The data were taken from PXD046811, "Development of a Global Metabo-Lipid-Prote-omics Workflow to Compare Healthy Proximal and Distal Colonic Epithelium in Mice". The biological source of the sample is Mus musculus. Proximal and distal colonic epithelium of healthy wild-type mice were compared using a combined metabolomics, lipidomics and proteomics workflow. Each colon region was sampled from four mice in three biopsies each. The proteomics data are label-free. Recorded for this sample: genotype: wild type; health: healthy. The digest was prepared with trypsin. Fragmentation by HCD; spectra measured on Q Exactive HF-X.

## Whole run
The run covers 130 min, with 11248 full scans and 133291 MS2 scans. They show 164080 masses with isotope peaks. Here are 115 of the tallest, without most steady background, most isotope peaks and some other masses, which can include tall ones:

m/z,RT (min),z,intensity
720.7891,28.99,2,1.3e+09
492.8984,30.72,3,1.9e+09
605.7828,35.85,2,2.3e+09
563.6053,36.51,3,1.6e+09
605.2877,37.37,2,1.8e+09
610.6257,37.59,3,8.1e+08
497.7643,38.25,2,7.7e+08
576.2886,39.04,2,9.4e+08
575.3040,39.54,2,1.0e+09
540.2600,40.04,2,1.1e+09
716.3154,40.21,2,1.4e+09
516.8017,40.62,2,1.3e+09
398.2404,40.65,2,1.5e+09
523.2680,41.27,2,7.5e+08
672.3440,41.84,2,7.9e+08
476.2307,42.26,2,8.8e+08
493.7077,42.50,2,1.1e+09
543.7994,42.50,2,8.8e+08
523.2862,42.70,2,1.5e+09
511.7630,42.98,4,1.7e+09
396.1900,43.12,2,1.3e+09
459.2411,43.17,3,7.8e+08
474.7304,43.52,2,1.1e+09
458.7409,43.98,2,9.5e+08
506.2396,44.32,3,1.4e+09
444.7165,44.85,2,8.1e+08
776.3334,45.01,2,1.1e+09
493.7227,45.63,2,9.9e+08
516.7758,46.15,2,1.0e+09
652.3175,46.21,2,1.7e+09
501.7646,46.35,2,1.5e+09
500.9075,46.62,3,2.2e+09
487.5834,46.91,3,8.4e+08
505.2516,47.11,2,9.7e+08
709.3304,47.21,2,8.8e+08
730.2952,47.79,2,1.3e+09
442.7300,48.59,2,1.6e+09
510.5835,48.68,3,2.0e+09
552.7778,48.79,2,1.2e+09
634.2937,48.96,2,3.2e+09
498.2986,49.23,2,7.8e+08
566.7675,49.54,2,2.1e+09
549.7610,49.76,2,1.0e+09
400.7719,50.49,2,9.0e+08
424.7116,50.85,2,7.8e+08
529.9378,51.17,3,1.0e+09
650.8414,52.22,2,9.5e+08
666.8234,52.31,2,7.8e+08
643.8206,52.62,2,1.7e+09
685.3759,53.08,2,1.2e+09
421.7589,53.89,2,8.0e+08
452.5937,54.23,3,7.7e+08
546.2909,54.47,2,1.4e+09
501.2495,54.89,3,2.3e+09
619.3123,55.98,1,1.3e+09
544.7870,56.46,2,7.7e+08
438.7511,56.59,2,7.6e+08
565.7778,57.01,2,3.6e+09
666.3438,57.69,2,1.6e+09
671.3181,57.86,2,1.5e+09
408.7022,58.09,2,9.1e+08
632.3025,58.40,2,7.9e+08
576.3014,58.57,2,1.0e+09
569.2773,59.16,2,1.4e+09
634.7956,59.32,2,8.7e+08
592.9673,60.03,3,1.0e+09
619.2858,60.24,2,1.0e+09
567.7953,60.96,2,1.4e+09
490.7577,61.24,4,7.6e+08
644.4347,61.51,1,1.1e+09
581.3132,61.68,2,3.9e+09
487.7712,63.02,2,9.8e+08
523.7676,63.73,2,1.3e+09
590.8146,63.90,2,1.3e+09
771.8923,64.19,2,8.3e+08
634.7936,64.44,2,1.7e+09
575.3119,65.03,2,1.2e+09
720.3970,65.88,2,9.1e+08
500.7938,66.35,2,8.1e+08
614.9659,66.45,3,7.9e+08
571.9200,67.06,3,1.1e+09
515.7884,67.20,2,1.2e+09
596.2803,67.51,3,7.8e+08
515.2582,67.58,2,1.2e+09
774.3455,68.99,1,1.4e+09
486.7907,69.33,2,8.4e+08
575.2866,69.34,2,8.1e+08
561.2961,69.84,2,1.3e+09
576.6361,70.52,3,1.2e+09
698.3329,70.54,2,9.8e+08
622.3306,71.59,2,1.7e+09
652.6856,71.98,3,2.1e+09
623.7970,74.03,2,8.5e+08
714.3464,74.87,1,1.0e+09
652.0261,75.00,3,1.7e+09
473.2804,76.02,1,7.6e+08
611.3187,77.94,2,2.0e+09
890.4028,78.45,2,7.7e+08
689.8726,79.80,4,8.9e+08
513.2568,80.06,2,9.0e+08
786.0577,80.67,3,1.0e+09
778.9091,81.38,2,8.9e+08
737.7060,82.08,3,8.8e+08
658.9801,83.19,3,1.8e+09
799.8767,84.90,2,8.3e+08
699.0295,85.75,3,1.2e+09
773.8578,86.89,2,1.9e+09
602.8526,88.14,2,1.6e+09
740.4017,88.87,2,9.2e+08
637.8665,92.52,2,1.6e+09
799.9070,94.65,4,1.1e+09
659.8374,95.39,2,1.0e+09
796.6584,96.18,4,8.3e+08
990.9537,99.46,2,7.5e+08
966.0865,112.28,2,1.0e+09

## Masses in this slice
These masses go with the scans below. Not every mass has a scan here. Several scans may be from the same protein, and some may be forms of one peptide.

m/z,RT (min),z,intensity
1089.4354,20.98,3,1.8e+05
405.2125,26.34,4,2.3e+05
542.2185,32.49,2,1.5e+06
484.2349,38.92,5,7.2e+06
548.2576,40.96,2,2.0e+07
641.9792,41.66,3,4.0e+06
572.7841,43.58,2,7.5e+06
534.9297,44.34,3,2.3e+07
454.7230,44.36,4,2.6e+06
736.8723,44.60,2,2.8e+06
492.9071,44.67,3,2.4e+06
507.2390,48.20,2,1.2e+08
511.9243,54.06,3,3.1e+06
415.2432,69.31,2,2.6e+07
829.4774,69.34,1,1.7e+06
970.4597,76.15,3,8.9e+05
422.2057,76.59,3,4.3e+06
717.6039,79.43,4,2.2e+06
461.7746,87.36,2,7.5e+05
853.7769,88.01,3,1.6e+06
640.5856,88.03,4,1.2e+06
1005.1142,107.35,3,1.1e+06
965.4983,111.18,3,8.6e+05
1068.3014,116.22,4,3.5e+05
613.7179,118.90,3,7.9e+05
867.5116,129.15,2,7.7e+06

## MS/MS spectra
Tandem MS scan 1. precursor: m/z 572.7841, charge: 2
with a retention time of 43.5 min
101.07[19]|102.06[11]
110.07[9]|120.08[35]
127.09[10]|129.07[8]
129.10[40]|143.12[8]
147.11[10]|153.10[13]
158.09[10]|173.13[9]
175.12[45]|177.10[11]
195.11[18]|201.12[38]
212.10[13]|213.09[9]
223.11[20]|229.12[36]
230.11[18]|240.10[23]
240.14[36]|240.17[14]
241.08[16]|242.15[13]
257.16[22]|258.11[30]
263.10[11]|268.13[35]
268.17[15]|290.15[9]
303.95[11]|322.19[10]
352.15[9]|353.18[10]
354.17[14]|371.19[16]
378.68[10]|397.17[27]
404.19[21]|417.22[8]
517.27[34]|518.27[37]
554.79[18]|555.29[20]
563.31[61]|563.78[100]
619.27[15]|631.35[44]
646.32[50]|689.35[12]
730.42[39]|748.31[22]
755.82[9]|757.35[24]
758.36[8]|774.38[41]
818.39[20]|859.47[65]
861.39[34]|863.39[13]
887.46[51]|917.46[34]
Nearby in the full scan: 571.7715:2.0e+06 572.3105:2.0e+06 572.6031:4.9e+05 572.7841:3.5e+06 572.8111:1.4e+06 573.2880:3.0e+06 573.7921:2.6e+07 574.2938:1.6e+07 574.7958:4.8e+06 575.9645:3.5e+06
Interpreted peaks: y_1 (175.12); y_2 (290.15); y_3 (404.19); y_4 (517.27); y_5 (646.32); y_6 (774.38); y_7 (887.46); b_2 (258.11); b_3 (371.19); y_1-NH3 (158.09); y_6-NH3 (757.35); y_6-H2O++ (378.68); b_2-H2O (240.10); b_2-NH3 (241.08); b_3-H2O (353.18); b_3-NH3 (354.17); a_1 (101.07); a_2 (230.11); precursor-H2O++ (563.78); immonium E (102.06)
Sequence: QELQELNDR - 99%
From: Peripherin (Prph, P15331)

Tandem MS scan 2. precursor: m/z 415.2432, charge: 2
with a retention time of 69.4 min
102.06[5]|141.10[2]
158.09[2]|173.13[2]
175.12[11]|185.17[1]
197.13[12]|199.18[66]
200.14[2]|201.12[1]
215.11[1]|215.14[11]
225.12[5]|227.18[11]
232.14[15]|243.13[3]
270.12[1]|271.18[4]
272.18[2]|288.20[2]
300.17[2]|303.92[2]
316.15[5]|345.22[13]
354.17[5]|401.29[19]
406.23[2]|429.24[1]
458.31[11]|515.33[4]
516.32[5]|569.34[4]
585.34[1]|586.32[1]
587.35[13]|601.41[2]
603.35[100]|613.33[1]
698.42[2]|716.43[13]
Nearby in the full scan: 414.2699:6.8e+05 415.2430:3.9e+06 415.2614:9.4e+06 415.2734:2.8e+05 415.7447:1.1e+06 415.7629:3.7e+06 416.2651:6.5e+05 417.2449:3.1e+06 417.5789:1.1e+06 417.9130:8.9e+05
Interpreted peaks: y_1 (175.12); y_2 (232.14); y_3 (345.22); y_4 (458.31); y_5 (587.35); b_2 (243.13); y_1-NH3 (158.09); y_2-NH3 (215.11); y_5-H2O (569.34); b_2-H2O (225.12); b_3-H2O (354.17); a_1 (102.06); a_2 (215.14)
Sequence: ELELLGR - 99%
From: Peripherin (Prph, P15331)

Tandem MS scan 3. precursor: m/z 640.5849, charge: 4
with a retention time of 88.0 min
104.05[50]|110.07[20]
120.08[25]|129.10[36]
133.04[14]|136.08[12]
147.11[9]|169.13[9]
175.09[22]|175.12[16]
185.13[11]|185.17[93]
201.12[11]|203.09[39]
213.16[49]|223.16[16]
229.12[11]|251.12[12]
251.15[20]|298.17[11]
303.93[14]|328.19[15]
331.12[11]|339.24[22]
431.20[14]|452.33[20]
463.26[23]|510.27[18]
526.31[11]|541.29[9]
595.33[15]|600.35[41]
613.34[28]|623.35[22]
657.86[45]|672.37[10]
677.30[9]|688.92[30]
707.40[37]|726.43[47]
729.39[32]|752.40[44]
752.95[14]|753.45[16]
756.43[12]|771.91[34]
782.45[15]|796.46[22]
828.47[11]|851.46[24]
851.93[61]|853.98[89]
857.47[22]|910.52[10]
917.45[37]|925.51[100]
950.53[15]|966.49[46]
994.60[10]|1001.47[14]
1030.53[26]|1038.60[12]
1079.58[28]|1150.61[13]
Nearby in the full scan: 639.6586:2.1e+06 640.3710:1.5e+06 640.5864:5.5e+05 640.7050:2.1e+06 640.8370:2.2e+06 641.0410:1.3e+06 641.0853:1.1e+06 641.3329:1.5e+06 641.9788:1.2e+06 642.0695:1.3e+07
Interpreted peaks: y_1 (175.12); y_11++ (600.35); y_12++ (657.86); y_13++ (707.40); y_14++ (771.91); y_15++ (851.93); y_16++ (917.45); b_4 (526.31); b_5 (613.34); b_6 (726.43); b_7 (857.47); b_5-H2O (595.33); b_5-H2O++ (298.17); immonium M (104.05); immonium C(cam) (133.04)
Sequence: RQIQSLMC[Carbamidomethyl]EVDGLRGTNEALLR - 90%
From: a variant or close relative of Peripherin (Prph, P15331)
Further peaks fit a co-eluting peptide: MALDVEIATYR/2 at m/z 641.33, with b_2 (203.09); b_4 (431.20); y_4 (510.27); y_5 (623.35); y_6 (752.40); y_7 (851.46); y_8 (966.49); y_9 (1079.58); y_10 (1150.61)

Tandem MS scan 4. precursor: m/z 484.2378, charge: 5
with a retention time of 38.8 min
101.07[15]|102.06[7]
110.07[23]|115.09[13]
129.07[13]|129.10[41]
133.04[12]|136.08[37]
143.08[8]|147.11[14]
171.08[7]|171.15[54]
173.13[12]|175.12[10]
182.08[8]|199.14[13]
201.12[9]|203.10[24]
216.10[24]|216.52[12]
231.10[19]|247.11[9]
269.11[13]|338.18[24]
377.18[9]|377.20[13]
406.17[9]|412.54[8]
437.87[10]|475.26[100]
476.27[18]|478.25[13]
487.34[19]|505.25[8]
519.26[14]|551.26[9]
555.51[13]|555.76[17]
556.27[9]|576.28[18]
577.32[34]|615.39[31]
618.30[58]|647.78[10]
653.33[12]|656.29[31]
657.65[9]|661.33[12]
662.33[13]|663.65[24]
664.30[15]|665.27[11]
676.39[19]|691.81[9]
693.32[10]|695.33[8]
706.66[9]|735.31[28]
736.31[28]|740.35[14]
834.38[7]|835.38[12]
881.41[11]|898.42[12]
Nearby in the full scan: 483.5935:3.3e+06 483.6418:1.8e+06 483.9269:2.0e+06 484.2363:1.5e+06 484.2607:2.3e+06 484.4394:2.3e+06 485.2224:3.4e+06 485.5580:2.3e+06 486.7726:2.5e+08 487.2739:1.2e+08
Interpreted peaks: y_1 (182.08); y_2 (269.11); y_3 (406.17); y_4 (519.26); y_6 (693.32); y_17+++ (663.65); y_18+++ (706.66); y_19+++ (740.35); b_2 (199.14); b_11-H2O++ (618.30); a_2 (171.15); SIH internal (338.18); immonium Q (101.07); immonium E (102.06); immonium H (110.07); immonium Y (136.08)
Sequence: VVTESQKEQHSDLDKSSIHSY - 90%
From: Peripherin (Prph, P15331)

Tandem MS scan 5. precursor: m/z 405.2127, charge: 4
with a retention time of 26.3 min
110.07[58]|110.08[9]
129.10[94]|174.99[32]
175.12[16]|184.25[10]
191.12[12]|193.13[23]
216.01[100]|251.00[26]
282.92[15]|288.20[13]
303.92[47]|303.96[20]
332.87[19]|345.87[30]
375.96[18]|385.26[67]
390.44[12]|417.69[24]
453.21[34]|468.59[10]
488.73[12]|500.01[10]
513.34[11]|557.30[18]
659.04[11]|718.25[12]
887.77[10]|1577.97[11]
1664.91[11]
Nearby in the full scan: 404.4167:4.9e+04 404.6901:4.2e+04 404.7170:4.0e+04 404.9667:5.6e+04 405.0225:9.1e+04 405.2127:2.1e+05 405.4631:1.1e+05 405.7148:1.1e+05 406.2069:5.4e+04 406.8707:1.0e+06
Interpreted peaks: y_1 (175.12); y_2 (288.20); y_3 (385.26); y_3++ (193.13); b_7++ (417.69); b_8++ (453.21); b_9++ (488.73); immonium H (110.07)
Sequence: HQLSHC[Carbamidomethyl]AAAEKPLR - 99%
From: Zinc finger protein 319 (Znf319, Q9ERR8)

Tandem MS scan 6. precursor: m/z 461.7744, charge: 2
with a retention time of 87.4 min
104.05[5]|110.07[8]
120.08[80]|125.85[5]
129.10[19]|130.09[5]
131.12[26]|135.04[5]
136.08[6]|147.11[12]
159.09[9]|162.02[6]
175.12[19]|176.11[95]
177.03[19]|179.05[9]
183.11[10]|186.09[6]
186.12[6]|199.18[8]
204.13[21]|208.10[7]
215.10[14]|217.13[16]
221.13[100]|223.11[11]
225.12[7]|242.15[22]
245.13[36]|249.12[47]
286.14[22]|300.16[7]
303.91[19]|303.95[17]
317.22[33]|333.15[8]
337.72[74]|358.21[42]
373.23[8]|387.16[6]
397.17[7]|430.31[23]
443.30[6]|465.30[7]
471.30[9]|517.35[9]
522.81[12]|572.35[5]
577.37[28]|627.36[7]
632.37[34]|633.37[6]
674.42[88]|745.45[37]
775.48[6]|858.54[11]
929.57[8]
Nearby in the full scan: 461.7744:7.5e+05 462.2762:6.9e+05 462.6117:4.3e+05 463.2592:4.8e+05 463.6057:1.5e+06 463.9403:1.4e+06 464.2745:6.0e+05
Interpreted peaks: y_1 (147.11); y_2 (204.13); y_3 (317.22); y_4 (430.31); y_5 (577.37); y_6 (674.42); y_6++ (337.72); b_2 (249.12); y_1-H2O (129.10); y_1-NH3 (130.09); a_2 (221.13); PF-CO internal (217.13); PF internal (245.13); PFI internal (358.21); PFIL internal (471.30); immonium F (120.08)
Sequence: FTPFILGK - 99%
From: Ephrin-A1 (Efna1, P52793)
Further peaks fit a co-eluting peptide: LQVDALIDTIKR/3 at m/z 462.28, with y_1 (175.12); b_2 (242.15); y_4 (517.35); y_5 (632.37); y_6 (745.45); y_7 (858.54)

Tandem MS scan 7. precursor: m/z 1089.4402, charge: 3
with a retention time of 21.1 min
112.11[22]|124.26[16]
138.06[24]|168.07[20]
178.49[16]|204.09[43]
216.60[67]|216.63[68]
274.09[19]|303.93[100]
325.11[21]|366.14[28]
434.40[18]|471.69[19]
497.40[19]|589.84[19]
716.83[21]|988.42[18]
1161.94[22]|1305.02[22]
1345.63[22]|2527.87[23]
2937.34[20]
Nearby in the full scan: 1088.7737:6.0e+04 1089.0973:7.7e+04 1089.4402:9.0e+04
Interpreted peaks: none
Sequence: unidentified

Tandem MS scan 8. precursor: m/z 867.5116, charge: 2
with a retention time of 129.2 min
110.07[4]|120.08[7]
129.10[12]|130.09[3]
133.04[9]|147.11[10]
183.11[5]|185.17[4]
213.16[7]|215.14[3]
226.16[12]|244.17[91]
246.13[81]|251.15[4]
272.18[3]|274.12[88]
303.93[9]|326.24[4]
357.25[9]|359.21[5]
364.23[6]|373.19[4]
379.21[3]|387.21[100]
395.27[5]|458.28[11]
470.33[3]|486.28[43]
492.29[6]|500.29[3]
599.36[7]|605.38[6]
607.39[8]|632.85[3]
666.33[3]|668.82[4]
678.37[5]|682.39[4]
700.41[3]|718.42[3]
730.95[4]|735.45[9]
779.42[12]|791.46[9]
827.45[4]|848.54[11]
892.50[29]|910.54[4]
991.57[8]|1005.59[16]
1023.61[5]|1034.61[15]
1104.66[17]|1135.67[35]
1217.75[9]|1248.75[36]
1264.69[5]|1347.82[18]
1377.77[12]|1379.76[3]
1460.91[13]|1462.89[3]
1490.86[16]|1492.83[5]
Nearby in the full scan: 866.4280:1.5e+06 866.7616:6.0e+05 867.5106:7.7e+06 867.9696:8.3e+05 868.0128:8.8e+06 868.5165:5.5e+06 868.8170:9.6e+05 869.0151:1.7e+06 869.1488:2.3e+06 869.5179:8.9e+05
Interpreted peaks: y_1 (147.11); y_2 (244.17); y_3 (357.25); y_4 (470.33); y_5 (607.39); y_6 (735.45); y_7 (848.54); y_8 (1034.61); y_9 (1135.67); y_10 (1248.75); y_11 (1347.82); y_12 (1460.91); y_12++ (730.95); b_2 (274.12); b_3 (387.21); b_4 (486.28); b_5 (599.36); b_6 (700.41); b_10 (1264.69); b_10++ (632.85); b_11 (1377.77); b_12 (1490.86); y_1-H2O (129.10); y_1-NH3 (130.09); y_2-H2O (226.16); y_6-NH3 (718.42); a_1 (133.04); a_2 (246.13); a_3 (359.21); a_4 (458.28); LV-CO internal (185.17); LV internal (213.16); IT internal (215.14); HL internal (251.15); ILV internal (326.24); HLI internal (364.23); IQH internal (379.21); IQHL internal (492.29); VITW internal (500.29); immonium H (110.07)
Sequence: C[Carbamidomethyl]ILVITWIQHLIPK - 99%
From: Proteasome activator complex subunit 2 (Psme2, P97372)

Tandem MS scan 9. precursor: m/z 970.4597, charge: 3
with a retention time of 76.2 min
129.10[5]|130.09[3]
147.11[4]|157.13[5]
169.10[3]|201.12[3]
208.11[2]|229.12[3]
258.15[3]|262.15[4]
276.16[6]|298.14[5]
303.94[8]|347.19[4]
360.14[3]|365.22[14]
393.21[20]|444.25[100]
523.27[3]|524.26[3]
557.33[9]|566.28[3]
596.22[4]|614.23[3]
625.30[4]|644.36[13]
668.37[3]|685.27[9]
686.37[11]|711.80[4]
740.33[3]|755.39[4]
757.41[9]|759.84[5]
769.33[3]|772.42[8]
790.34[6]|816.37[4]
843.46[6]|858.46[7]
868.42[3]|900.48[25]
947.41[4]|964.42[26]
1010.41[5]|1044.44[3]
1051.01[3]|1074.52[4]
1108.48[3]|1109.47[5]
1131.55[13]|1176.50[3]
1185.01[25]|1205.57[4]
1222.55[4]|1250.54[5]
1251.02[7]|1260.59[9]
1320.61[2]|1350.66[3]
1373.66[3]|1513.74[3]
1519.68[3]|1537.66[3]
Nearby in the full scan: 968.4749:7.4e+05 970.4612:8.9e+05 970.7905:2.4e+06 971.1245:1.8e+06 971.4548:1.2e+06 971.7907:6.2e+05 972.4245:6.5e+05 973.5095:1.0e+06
Interpreted peaks: y_1 (147.11); y_2 (276.16); y_3 (347.19); y_4 (444.25); y_5 (557.33); y_6 (644.36); y_7 (772.42); y_8 (843.46); y_9 (900.48); y_11 (1131.55); y_11++ (566.28); y_12 (1260.59); y_13 (1373.66); b_6 (686.37); b_7 (757.41); b_8 (858.46); b_11 (1205.57); b_12 (1320.61); y_1-H2O (129.10); y_1-NH3 (130.09); y_2-H2O (258.15); y_7-NH3 (755.39); b_6-H2O (668.37); b_14-H2O++ (759.84); PA internal (169.10); TV internal (201.12); VE internal (229.12); PAE internal (298.14); EET internal (360.14)
Sequence: KVEETVATSEMDESLEC[Carbamidomethyl]AGAQSLPAEK - 90%
From: A-kinase anchor protein 12 (Akap12, Q9WTQ5)

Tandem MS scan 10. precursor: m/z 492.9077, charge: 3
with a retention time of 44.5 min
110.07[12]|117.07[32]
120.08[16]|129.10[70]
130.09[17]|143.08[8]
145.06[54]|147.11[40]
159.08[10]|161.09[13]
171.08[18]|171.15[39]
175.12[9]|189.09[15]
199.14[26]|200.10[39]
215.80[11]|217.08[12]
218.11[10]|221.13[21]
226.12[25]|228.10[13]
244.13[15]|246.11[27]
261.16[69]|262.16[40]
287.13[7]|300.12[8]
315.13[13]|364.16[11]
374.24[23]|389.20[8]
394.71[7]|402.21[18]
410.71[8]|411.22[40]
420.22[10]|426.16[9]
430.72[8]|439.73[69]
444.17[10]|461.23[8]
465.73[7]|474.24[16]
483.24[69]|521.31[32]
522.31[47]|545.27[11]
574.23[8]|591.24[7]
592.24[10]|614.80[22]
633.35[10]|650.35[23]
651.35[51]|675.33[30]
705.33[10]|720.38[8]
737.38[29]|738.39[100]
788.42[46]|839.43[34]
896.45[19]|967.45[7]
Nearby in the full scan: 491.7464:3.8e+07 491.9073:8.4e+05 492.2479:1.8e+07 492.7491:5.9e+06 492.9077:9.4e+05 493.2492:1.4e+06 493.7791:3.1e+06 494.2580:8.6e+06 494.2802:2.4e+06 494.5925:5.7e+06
Interpreted peaks: y_1 (175.12); y_2 (262.16); y_4 (474.24); y_5 (545.27); y_11++ (614.80); a_2 (221.13); immonium F (120.08)
Sequence: TFSEVPDRAPDSR - 90%
From: Transmembrane protein 119 (Tmem119, Q8R138)
Further peaks fit a co-eluting peptide: SGTSEFLNK/2 at m/z 491.75, with b_2 (145.06); y_1 (147.11); b_3 (246.11); y_2 (261.16); y_3 (374.24); y_4 (521.31); y_5 (650.35); y_6 (737.38)

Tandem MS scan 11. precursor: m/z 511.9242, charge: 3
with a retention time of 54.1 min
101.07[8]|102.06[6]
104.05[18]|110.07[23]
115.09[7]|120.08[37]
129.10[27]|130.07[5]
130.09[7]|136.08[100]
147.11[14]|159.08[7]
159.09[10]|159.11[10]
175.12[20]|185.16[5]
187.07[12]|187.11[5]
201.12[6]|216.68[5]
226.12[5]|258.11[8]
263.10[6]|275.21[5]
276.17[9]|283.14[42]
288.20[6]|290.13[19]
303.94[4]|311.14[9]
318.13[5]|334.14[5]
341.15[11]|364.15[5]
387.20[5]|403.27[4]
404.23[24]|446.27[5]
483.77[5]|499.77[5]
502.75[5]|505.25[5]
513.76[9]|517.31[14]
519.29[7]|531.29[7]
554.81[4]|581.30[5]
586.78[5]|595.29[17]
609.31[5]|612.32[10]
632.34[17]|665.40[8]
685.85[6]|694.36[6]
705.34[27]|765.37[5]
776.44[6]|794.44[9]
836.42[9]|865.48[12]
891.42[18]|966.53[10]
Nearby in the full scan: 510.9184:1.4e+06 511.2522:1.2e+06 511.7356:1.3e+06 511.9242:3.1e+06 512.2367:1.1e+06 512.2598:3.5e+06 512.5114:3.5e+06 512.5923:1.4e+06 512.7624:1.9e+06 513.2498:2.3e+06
Interpreted peaks: y_1 (147.11); y_2 (275.21); y_3 (403.27); y_5 (665.40); y_6 (794.44); y_7 (865.48); y_8 (966.53); y_8++ (483.77); y_9++ (519.29); y_10++ (554.81); y_11++ (612.32); y_12++ (685.85); b_2 (311.14); y_1-H2O (129.10); y_1-NH3 (130.09); y_6-H2O (776.44); a_2 (283.14); DAA internal (258.11); FDA internal (334.14); AEY internal (364.15); immonium Q (101.07); immonium E (102.06); immonium F (120.08); immonium Y (136.08)
Sequence: YFDAATAEYVQKK - 99%
From: Fructose-1,6-bisphosphatase isozyme 2 (Fbp2, P70695)

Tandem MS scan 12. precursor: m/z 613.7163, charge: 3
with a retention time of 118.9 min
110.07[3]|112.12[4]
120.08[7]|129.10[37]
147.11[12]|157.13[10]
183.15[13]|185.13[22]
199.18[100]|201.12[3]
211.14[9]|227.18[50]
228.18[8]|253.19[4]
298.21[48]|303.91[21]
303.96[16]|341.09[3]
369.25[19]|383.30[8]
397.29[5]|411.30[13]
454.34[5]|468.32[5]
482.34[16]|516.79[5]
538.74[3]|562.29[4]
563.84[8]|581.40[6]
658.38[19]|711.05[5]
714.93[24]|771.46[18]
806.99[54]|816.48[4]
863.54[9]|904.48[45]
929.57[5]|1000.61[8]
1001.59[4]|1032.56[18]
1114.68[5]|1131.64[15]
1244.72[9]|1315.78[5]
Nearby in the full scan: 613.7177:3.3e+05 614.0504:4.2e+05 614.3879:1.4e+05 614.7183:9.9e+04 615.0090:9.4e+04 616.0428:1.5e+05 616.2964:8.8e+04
Interpreted peaks: y_1 (147.11); y_7 (904.48); y_8 (1032.56); y_8++ (516.79); y_9 (1131.64); y_10 (1244.72); y_11 (1315.78); y_11++ (658.38); y_12++ (714.93); y_13++ (771.46); y_14++ (806.99); y_15++ (863.54); b_2 (227.18); b_3 (298.21); b_4 (411.30); y_1-H2O (129.10); y_4-NH3 (562.29); a_2 (199.18); a_4 (383.30); LA-CO internal (157.13); LA internal (185.13); ALLA internal (369.25)
Sequence: LLALLALVKPEVW[Dioxidation]TLK - 85%; or something unlisted - 15%
From: Proteasome activator complex subunit 2 (Psme2, P97372)

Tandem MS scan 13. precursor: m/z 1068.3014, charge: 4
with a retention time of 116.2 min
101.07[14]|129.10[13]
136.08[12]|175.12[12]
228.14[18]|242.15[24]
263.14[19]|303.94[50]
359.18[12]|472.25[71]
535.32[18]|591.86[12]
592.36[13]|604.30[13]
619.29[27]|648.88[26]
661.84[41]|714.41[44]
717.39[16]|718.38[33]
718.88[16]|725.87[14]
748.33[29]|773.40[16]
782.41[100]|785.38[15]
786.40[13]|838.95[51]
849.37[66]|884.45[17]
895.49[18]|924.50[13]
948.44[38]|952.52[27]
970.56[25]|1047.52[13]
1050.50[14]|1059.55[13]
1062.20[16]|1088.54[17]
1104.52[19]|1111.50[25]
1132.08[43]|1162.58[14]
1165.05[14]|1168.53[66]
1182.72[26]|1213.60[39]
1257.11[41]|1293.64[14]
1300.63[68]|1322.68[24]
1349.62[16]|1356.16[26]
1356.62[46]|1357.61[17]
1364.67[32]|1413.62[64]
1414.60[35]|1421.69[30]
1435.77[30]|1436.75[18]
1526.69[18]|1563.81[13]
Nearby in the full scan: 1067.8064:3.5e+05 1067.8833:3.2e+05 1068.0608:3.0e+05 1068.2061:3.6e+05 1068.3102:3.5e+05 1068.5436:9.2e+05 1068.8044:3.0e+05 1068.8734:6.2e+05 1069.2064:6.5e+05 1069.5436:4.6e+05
Interpreted peaks: y_1 (175.12); y_5 (604.30); y_6 (717.39); y_19++ (1088.54); y_20++ (1132.08); y_21++ (1213.60); y_22++ (1257.11); y_23++ (1300.63); y_24++ (1364.67); b_9 (970.56); b_10++ (535.32); b_11 (1182.72); b_11++ (591.86); b_12++ (648.88); b_13++ (714.41); y_24-NH3++ (1356.16); INM internal (359.18); immonium Q (101.07); immonium Y (136.08); b_11++ isotope (592.36); y_6 isotope (718.38)
Sequence: KLDVLSNSLVINMLQSSYSTC[Carbamidomethyl]VLVSEENKEAVITAQER with an M+2 precursor - 85%; or something unlisted - 15%
From: Fructose-1,6-bisphosphatase isozyme 2 (Fbp2, P70695)

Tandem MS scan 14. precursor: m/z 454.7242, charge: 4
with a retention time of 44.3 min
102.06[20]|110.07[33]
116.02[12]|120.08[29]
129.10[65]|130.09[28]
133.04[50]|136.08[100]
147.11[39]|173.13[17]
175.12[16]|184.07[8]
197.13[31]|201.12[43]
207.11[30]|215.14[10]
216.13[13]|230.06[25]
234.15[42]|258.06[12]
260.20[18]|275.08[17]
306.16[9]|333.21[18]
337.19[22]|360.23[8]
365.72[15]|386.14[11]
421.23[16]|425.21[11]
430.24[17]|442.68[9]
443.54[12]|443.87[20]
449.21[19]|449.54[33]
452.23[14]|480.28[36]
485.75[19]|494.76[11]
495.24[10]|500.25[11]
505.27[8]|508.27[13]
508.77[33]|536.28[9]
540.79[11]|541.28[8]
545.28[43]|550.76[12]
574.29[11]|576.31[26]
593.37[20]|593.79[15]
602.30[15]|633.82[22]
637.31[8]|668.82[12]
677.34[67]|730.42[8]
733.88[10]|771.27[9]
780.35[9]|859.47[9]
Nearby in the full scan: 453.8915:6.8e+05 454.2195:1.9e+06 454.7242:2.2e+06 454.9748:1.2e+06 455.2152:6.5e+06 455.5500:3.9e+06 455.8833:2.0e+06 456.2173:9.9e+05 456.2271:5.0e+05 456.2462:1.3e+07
Interpreted peaks: y_1 (175.12); y_8++ (505.27); y_9++ (540.79); y_10++ (576.31); y_11++ (633.82); y_12++ (677.34); y_13++ (733.88); b_12+++ (443.54); y_12-NH3++ (668.82); a_2 (207.11); immonium E (102.06); immonium H (110.07); immonium Y (136.08)
Sequence: YADLSDAANRNHEALR - 99%
From: Peripherin (Prph, P15331)
Further peaks fit a co-eluting peptide: C[Carbamidomethyl]NTEEHIFVSK/3 at m/z 455.22, with y_1 (147.11); y_2 (234.15); b_2 (275.08); y_3 (333.21); y_4 (480.28); y_6 (730.42); b_6 (771.27); y_7 (859.47)

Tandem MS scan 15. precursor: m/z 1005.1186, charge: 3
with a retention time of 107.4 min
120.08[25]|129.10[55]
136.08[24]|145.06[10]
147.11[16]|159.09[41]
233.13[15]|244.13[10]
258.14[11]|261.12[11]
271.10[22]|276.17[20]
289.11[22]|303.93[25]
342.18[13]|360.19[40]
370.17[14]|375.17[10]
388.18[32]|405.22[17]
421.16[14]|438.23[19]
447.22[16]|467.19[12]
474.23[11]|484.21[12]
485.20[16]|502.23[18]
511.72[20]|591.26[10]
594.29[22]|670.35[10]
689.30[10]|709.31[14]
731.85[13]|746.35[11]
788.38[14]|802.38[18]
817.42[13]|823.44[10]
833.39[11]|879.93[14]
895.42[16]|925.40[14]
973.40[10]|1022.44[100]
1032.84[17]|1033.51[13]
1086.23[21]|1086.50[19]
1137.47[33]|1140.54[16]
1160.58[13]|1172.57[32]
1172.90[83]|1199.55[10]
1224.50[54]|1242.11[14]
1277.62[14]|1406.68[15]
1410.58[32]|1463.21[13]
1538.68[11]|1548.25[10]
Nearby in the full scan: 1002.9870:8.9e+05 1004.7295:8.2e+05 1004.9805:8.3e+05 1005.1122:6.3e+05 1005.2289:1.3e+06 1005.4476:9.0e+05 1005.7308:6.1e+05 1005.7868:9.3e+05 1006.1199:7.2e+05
Interpreted peaks: y_1 (147.11); y_4 (447.22); y_5 (594.29); y_6 (709.31); y_8 (925.40); y_9 (1022.44); y_9++ (511.72); y_10 (1137.47); y_11 (1224.50); y_12 (1410.58); b_2 (276.17); b_3 (405.22); b_6 (670.35); b_7 (817.42); b_12++ (689.30); b_14++ (802.38); b_15++ (895.42); y_1-H2O (129.10); y_2-H2O (258.14); b_3-NH3 (388.18); LWSD internal (502.23); immonium F (120.08); immonium W (159.09)
Sequence: FKEPPAFGPMC[Carbamidomethyl]DLLWSDPSEDFGNEK - 99%
From: Serine/threonine-protein phosphatase 2B catalytic subunit beta isoform (Ppp3cb, P48453)

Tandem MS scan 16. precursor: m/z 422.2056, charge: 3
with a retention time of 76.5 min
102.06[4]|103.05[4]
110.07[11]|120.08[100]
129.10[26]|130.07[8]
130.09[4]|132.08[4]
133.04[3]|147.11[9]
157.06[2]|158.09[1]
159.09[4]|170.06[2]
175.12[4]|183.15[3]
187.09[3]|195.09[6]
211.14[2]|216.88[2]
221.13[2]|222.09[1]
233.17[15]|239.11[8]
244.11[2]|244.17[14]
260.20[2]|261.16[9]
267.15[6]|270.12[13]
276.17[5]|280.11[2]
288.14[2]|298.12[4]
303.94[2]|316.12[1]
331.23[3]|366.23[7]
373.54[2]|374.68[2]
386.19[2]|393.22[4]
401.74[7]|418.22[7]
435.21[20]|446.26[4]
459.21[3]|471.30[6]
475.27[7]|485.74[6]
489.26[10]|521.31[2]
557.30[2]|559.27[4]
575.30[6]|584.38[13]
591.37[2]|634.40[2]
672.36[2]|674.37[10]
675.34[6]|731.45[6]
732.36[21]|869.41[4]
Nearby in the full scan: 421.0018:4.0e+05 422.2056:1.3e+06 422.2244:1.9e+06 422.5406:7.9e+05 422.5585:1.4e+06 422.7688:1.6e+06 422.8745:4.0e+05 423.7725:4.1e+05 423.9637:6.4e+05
Interpreted peaks: y_1 (175.12); y_3 (418.22); y_4 (489.26); y_5 (675.34); y_6 (732.36); y_7 (869.41); y_7++ (435.21); y_8++ (485.74); y_9++ (559.27); y_1-NH3 (158.09); a_2 (267.15); HG internal (195.09); TH internal (239.11); GW internal (244.11); FTH internal (386.19); immonium H (110.07); immonium F (120.08); immonium W (159.09)
Sequence: FFTHGWAGWR - 99%
From: A-kinase anchor protein 12 (Akap12, Q9WTQ5)
Further peaks fit a co-eluting peptide: EWFKVEDAIK/3 at m/z 422.22, with y_1 (147.11); y_2 (260.20); y_3 (331.23); y_4 (446.26); y_5 (575.30); y_6 (674.37)

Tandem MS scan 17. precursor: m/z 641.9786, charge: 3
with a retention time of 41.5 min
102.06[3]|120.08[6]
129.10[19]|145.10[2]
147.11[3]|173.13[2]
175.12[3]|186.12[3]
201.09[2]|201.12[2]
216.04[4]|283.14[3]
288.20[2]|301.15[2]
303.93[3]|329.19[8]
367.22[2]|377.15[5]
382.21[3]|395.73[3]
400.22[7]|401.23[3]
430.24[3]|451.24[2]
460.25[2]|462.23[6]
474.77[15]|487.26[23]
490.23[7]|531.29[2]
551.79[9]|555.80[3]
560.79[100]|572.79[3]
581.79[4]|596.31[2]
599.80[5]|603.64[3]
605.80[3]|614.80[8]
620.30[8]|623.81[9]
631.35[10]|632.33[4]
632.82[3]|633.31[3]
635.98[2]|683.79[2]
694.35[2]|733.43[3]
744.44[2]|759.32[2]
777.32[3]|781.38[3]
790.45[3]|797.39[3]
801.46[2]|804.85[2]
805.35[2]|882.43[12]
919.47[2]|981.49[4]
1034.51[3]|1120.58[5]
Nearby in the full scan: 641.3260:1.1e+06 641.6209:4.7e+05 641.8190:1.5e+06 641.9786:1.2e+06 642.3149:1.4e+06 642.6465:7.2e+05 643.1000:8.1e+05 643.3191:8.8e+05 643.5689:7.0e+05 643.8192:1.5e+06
Interpreted peaks: y_1 (147.11); y_6 (733.43); y_6++ (367.22); y_7 (790.45); y_7++ (395.73); y_8++ (460.25); y_9 (1034.51); y_14++ (797.39); y_16+++ (603.64); b_7 (777.32); y_1-H2O (129.10); y_8-H2O++ (451.24); b_4-NH3++ (201.09); b_7-H2O (759.32); precursor-H2O+++ (635.98); immonium E (102.06)
Sequence: DSKSEETLDEGPPKYTK - 90%
From: Peptidyl-prolyl cis-trans isomerase FKBP3 (Fkbp3, Q62446)
Further peaks fit a co-eluting peptide: GDKVTSYGGELR/2 at m/z 641.33, with y_1 (175.12); y_2 (288.20); b_3 (301.15); b_4 (400.22); y_5 (531.29); y_6 (694.35); y_7 (781.38); y_8 (882.43)

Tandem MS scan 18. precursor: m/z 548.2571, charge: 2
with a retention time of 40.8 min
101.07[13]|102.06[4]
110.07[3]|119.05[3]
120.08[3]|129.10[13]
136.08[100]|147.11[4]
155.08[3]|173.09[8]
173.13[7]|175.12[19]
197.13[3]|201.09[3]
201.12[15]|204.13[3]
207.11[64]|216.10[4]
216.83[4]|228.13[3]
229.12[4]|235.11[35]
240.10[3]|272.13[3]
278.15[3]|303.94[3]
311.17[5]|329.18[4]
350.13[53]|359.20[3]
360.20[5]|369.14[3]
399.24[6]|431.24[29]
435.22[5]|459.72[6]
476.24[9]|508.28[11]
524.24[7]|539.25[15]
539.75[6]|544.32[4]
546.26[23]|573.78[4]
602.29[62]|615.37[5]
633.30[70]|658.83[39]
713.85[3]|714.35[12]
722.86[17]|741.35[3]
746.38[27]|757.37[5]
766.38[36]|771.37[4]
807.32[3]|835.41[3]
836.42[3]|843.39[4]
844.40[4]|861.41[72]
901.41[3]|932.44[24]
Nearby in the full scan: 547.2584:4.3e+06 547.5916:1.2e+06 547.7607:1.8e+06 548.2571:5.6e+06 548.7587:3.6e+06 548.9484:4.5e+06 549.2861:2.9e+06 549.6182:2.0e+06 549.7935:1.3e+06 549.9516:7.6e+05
Interpreted peaks: y_1 (175.12); y_3 (360.20); y_4 (431.24); y_5 (546.26); y_6 (633.30); y_7 (746.38); y_8 (861.41); y_9 (932.44); b_2 (235.11); b_3 (350.13); y_2-NH3 (272.13); y_8-H2O (843.39); a_2 (207.11); precursor-H2O++ (539.25); precursor-NH3++ (539.75); LS-CO internal (173.13); LS internal (201.12); DL internal (229.12); immonium Y (136.08); y_8-H2O isotope (844.40)
Sequence: YADLSDAANR - 99%
From: Peripherin (Prph, P15331)

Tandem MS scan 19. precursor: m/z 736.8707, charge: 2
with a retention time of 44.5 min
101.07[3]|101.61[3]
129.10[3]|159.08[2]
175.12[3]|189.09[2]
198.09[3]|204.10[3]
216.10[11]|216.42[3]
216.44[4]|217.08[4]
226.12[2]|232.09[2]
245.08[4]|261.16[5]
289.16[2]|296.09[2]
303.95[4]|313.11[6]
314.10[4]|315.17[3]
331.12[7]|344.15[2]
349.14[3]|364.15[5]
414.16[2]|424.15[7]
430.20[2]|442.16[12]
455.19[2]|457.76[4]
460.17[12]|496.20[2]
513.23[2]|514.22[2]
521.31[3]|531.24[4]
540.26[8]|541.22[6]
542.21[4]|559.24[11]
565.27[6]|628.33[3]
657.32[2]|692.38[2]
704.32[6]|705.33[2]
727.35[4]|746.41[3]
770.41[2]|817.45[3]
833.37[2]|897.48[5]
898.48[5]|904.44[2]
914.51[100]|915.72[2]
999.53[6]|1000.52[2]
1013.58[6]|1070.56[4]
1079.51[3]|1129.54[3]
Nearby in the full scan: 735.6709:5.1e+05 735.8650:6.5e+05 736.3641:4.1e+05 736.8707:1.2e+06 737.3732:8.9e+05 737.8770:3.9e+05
Interpreted peaks: y_1 (175.12); y_6 (746.41); y_7 (817.45); y_8 (914.51); y_8++ (457.76); y_9 (1013.58); b_2 (245.08); b_4 (460.17); b_5 (559.24); y_8-NH3 (897.48); b_3-H2O (314.10); b_4-H2O (442.16); b_5-H2O (541.22); b_5-NH3 (542.21); a_2 (217.08); a_5 (531.24); SQ-H2O internal (198.09); SQ internal (216.10); DSQ-H2O internal (313.11); SQV internal (315.17); DSQ internal (331.12); DSQV internal (430.20); immonium Q (101.07); y_8-NH3 isotope (898.48)
Sequence: EDSQVPATQTLQR - 99%
From: A-kinase anchor protein 12 (Akap12, Q9WTQ5)

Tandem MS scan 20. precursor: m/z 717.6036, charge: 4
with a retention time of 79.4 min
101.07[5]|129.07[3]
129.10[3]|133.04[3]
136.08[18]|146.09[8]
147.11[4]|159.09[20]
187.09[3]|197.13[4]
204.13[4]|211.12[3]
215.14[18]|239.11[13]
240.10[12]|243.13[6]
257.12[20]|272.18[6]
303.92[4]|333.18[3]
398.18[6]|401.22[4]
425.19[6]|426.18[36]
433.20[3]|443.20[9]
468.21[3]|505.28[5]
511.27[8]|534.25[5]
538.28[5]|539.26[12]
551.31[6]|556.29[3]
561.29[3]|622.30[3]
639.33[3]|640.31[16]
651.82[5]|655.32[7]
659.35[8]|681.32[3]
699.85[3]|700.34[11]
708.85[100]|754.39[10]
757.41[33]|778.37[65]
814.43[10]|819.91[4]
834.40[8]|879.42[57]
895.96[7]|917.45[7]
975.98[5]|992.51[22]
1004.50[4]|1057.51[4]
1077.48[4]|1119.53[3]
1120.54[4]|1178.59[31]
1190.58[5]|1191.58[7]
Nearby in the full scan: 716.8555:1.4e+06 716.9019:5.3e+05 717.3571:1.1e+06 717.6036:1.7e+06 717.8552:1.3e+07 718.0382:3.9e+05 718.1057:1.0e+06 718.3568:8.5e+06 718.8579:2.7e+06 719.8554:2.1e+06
Interpreted peaks: y_9++ (551.31); y_11++ (659.35); y_13++ (757.41); y_13+++ (505.28); y_14++ (814.43); y_15++ (895.96); y_16++ (975.98); y_17++ (1057.51); y_23++++ (699.85); b_6 (655.32); b_7 (754.39); b_8 (917.45); b_9 (1077.48); b_2-NH3 (211.12); immonium Q (101.07); immonium C(cam) (133.04); immonium Y (136.08); immonium W (159.09)
Sequence: ARPSDQVYC[Carbamidomethyl]YNPVTDSWSTVRPLR - 90%
From: Kelch repeat and BTB domain-containing protein 11 (Kbtbd11, Q8BNW9)
Further peaks fit a co-eluting peptide: QQWITPFTNGDK/2 at m/z 717.86, with y_1 (147.11); b_2 (257.12); y_4 (433.20); b_3 (443.20); y_5 (534.25); b_4 (556.29); y_6 (681.32); y_7 (778.37); y_8 (879.42); y_9 (992.51); y_10 (1178.59)

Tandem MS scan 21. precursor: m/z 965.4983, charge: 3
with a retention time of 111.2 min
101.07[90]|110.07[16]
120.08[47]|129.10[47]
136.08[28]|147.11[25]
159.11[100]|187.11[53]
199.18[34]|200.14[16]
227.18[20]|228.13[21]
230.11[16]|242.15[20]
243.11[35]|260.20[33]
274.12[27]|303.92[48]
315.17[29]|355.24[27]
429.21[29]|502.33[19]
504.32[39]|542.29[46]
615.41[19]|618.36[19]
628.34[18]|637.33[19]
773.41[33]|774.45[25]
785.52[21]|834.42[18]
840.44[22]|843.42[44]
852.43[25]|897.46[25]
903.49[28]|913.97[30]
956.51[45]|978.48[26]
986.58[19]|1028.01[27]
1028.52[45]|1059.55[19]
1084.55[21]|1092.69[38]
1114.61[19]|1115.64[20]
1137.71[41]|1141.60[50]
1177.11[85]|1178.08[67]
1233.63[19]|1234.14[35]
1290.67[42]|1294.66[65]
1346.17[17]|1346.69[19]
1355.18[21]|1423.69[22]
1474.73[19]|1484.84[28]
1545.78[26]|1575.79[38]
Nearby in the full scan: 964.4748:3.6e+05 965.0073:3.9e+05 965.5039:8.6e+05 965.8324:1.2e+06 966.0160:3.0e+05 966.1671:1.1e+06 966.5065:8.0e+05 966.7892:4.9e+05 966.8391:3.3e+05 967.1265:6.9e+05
Interpreted peaks: y_1 (147.11); y_2 (260.20); y_4 (504.32); y_5 (618.36); y_7 (774.45); y_8 (903.49); y_11 (1294.66); y_12 (1423.69); y_16++ (913.97); y_17++ (978.48); y_18++ (1028.01); y_19++ (1084.55); y_20++ (1141.60); y_21++ (1177.11); y_22++ (1233.63); y_23++ (1290.67); b_2 (187.11); b_3 (315.17); b_4 (429.21); b_5 (542.29); b_8 (840.44); y_1-H2O (129.10); y_24-NH3++ (1346.17); a_2 (159.11); AK internal (200.14); VQ internal (228.13); QN internal (243.11); immonium Q (101.07); immonium F (120.08); immonium Y (136.08); y_18++ isotope (1028.52); y_22++ isotope (1234.14)
Sequence: SVQNLANLVEFGAKEPYMEGVNPFIK - 99%
From: Ras GTPase-activating protein 1 (Rasa1, E9PYG6)
Further peaks fit a co-eluting peptide: LLQTDDEEEAGLLELLK/2 at m/z 965.01, with b_2 (227.18); b_3 (355.24); y_4 (502.33); y_5 (615.41); y_7 (785.52)

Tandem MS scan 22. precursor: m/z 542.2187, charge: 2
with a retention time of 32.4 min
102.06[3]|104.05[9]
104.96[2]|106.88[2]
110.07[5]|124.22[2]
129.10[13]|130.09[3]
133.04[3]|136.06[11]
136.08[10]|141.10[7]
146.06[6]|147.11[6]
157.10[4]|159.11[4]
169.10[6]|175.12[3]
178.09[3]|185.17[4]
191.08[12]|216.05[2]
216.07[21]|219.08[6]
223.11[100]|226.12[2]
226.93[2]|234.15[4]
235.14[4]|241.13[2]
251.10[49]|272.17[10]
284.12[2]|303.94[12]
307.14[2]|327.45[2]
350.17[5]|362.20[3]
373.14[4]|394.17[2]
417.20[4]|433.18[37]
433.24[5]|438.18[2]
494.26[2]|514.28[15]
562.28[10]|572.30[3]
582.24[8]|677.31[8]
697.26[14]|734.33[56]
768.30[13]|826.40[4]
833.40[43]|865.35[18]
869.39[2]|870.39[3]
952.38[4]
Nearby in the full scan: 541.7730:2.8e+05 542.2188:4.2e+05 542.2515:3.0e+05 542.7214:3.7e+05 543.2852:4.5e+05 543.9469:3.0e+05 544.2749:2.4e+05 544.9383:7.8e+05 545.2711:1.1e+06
Interpreted peaks: y_1 (147.11); y_2 (307.14); y_3 (438.18); y_5 (582.24); y_6 (697.26); y_7 (768.30); y_8 (865.35); y_8++ (433.18); y_9 (952.38); b_2 (219.08); y_1-H2O (129.10); y_1-NH3 (130.09); a_2 (191.08); PAD internal (284.12); immonium M (104.05); immonium C(cam) (133.04)
Sequence: MSPADGSMC[Carbamidomethyl]K - 99%
From: Spondin-1 (Spon1, Q8VCC9)

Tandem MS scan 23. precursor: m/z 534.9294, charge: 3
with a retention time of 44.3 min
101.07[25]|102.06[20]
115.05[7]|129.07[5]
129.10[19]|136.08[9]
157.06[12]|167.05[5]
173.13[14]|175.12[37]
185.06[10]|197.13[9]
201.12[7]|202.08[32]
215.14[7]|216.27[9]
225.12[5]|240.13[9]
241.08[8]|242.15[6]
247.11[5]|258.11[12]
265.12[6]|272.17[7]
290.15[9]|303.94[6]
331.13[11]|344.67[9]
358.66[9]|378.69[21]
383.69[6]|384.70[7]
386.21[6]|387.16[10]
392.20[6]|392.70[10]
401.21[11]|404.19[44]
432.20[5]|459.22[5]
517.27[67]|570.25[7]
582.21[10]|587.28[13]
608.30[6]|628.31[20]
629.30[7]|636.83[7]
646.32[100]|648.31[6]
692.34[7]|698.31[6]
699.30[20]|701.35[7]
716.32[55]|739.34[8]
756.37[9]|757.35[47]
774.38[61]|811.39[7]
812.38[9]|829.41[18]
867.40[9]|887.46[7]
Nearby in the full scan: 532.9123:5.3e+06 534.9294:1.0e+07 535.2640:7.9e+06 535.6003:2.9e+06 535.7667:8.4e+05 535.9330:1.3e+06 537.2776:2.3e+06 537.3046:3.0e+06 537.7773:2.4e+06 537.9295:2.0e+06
Compared with scan 1, the neutral mass is about 458.21 Da heavier. Shared peaks include that scan's y_1, y_2, y_3, y_4, y_5, y_6 and y_7. Shifted by that mass: that scan's b_2 to 716.32 (b_6 here), b_3 to 829.41 (b_7 here).
Interpreted peaks: y_1 (175.12); y_2 (290.15); y_3 (404.19); y_4 (517.27); y_5 (646.32); y_6 (774.38); y_7 (887.46); y_10++ (636.83); y_11++ (701.35); b_2 (202.08); b_3 (331.13); b_4 (459.22); b_5 (587.28); b_6 (716.32); b_6++ (358.66); b_7 (829.41); y_3-NH3 (387.16); y_5-H2O (628.31); y_6-H2O (756.37); y_6-NH3 (757.35); y_6-H2O++ (378.69); y_11-H2O++ (692.34); b_2-NH3 (185.06); b_5-NH3 (570.25); b_6-H2O (698.31); b_6-NH3 (699.30); b_7-H2O (811.39); b_7-NH3 (812.38); b_11-H2O++ (648.31); LQ internal (242.15); QE internal (258.11); immonium Q (101.07); immonium E (102.06)
Sequence: SNEKQELQELNDR - 99%
From: Peripherin (Prph, P15331)

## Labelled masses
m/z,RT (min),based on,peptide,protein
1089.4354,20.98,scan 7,unknown,-
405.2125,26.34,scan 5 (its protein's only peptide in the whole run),HQLSHC[Carbamidomethyl]AAAEKPLR,Znf319 (rests on one peptide)
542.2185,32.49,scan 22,MSPADGSMC[Carbamidomethyl]K,Spon1
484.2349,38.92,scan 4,VVTESQKEQHSDLDKSSIHSY,Prph
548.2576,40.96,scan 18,YADLSDAANR,Prph
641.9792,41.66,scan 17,DSKSEETLDEGPPKYTK,Fkbp3
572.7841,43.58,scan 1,QELQELNDR,Prph
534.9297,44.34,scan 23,SNEKQELQELNDR,Prph
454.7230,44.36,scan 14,YADLSDAANRNHEALR,Prph
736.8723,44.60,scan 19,EDSQVPATQTLQR,Akap12
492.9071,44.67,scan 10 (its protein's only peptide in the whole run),TFSEVPDRAPDSR,Tmem119 (rests on one peptide)
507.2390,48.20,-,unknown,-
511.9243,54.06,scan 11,YFDAATAEYVQKK,Fbp2
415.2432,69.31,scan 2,ELELLGR,Prph
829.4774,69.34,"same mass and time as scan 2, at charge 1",ELELLGR,Prph
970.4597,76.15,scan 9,KVEETVATSEMDESLEC[Carbamidomethyl]AGAQSLPAEK,Akap12
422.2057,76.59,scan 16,FFTHGWAGWR,Akap12
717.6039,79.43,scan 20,ARPSDQVYC[Carbamidomethyl]YNPVTDSWSTVRPLR,Kbtbd11
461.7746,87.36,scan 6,FTPFILGK,Efna1
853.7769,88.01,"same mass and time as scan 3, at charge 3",RQIQSLMC[Carbamidomethyl]EVDGLRGTNEALLR,a variant or close relative of Prph
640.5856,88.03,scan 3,RQIQSLMC[Carbamidomethyl]EVDGLRGTNEALLR,a variant or close relative of Prph
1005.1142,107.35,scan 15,FKEPPAFGPMC[Carbamidomethyl]DLLWSDPSEDFGNEK,Ppp3cb
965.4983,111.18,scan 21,SVQNLANLVEFGAKEPYMEGVNPFIK,Rasa1
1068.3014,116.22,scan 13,KLDVLSNSLVINMLQSSYSTC[Carbamidomethyl]VLVSEENKEAVITAQER with an M+2 precursor,Fbp2
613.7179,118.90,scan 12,LLALLALVKPEVW[Dioxidation]TLK,Psme2
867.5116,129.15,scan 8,C[Carbamidomethyl]ILVITWIQHLIPK,Psme2

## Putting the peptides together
- Scans 1, 2, 3, 4, 14, 18 and 23: 7 peptides of Peripherin (Prph, P15331) or of its close relatives.
- Scans 8 and 12: 2 peptides of Proteasome activator complex subunit 2 (Psme2, P97372). These scans cover residues 100-115 and 118-131 of its 239 residues.
- Scans 9, 16 and 19: 3 peptides of A-kinase anchor protein 12 (Akap12, Q9WTQ5). These scans cover residues 286-295, 1031-1043 and 1387-1413 of its 1684 residues.
- Scans 11 and 13: 2 peptides of Fructose-1,6-bisphosphatase isozyme 2 (Fbp2, P70695). These scans cover residues 73-110 and 219-231 of its 339 residues.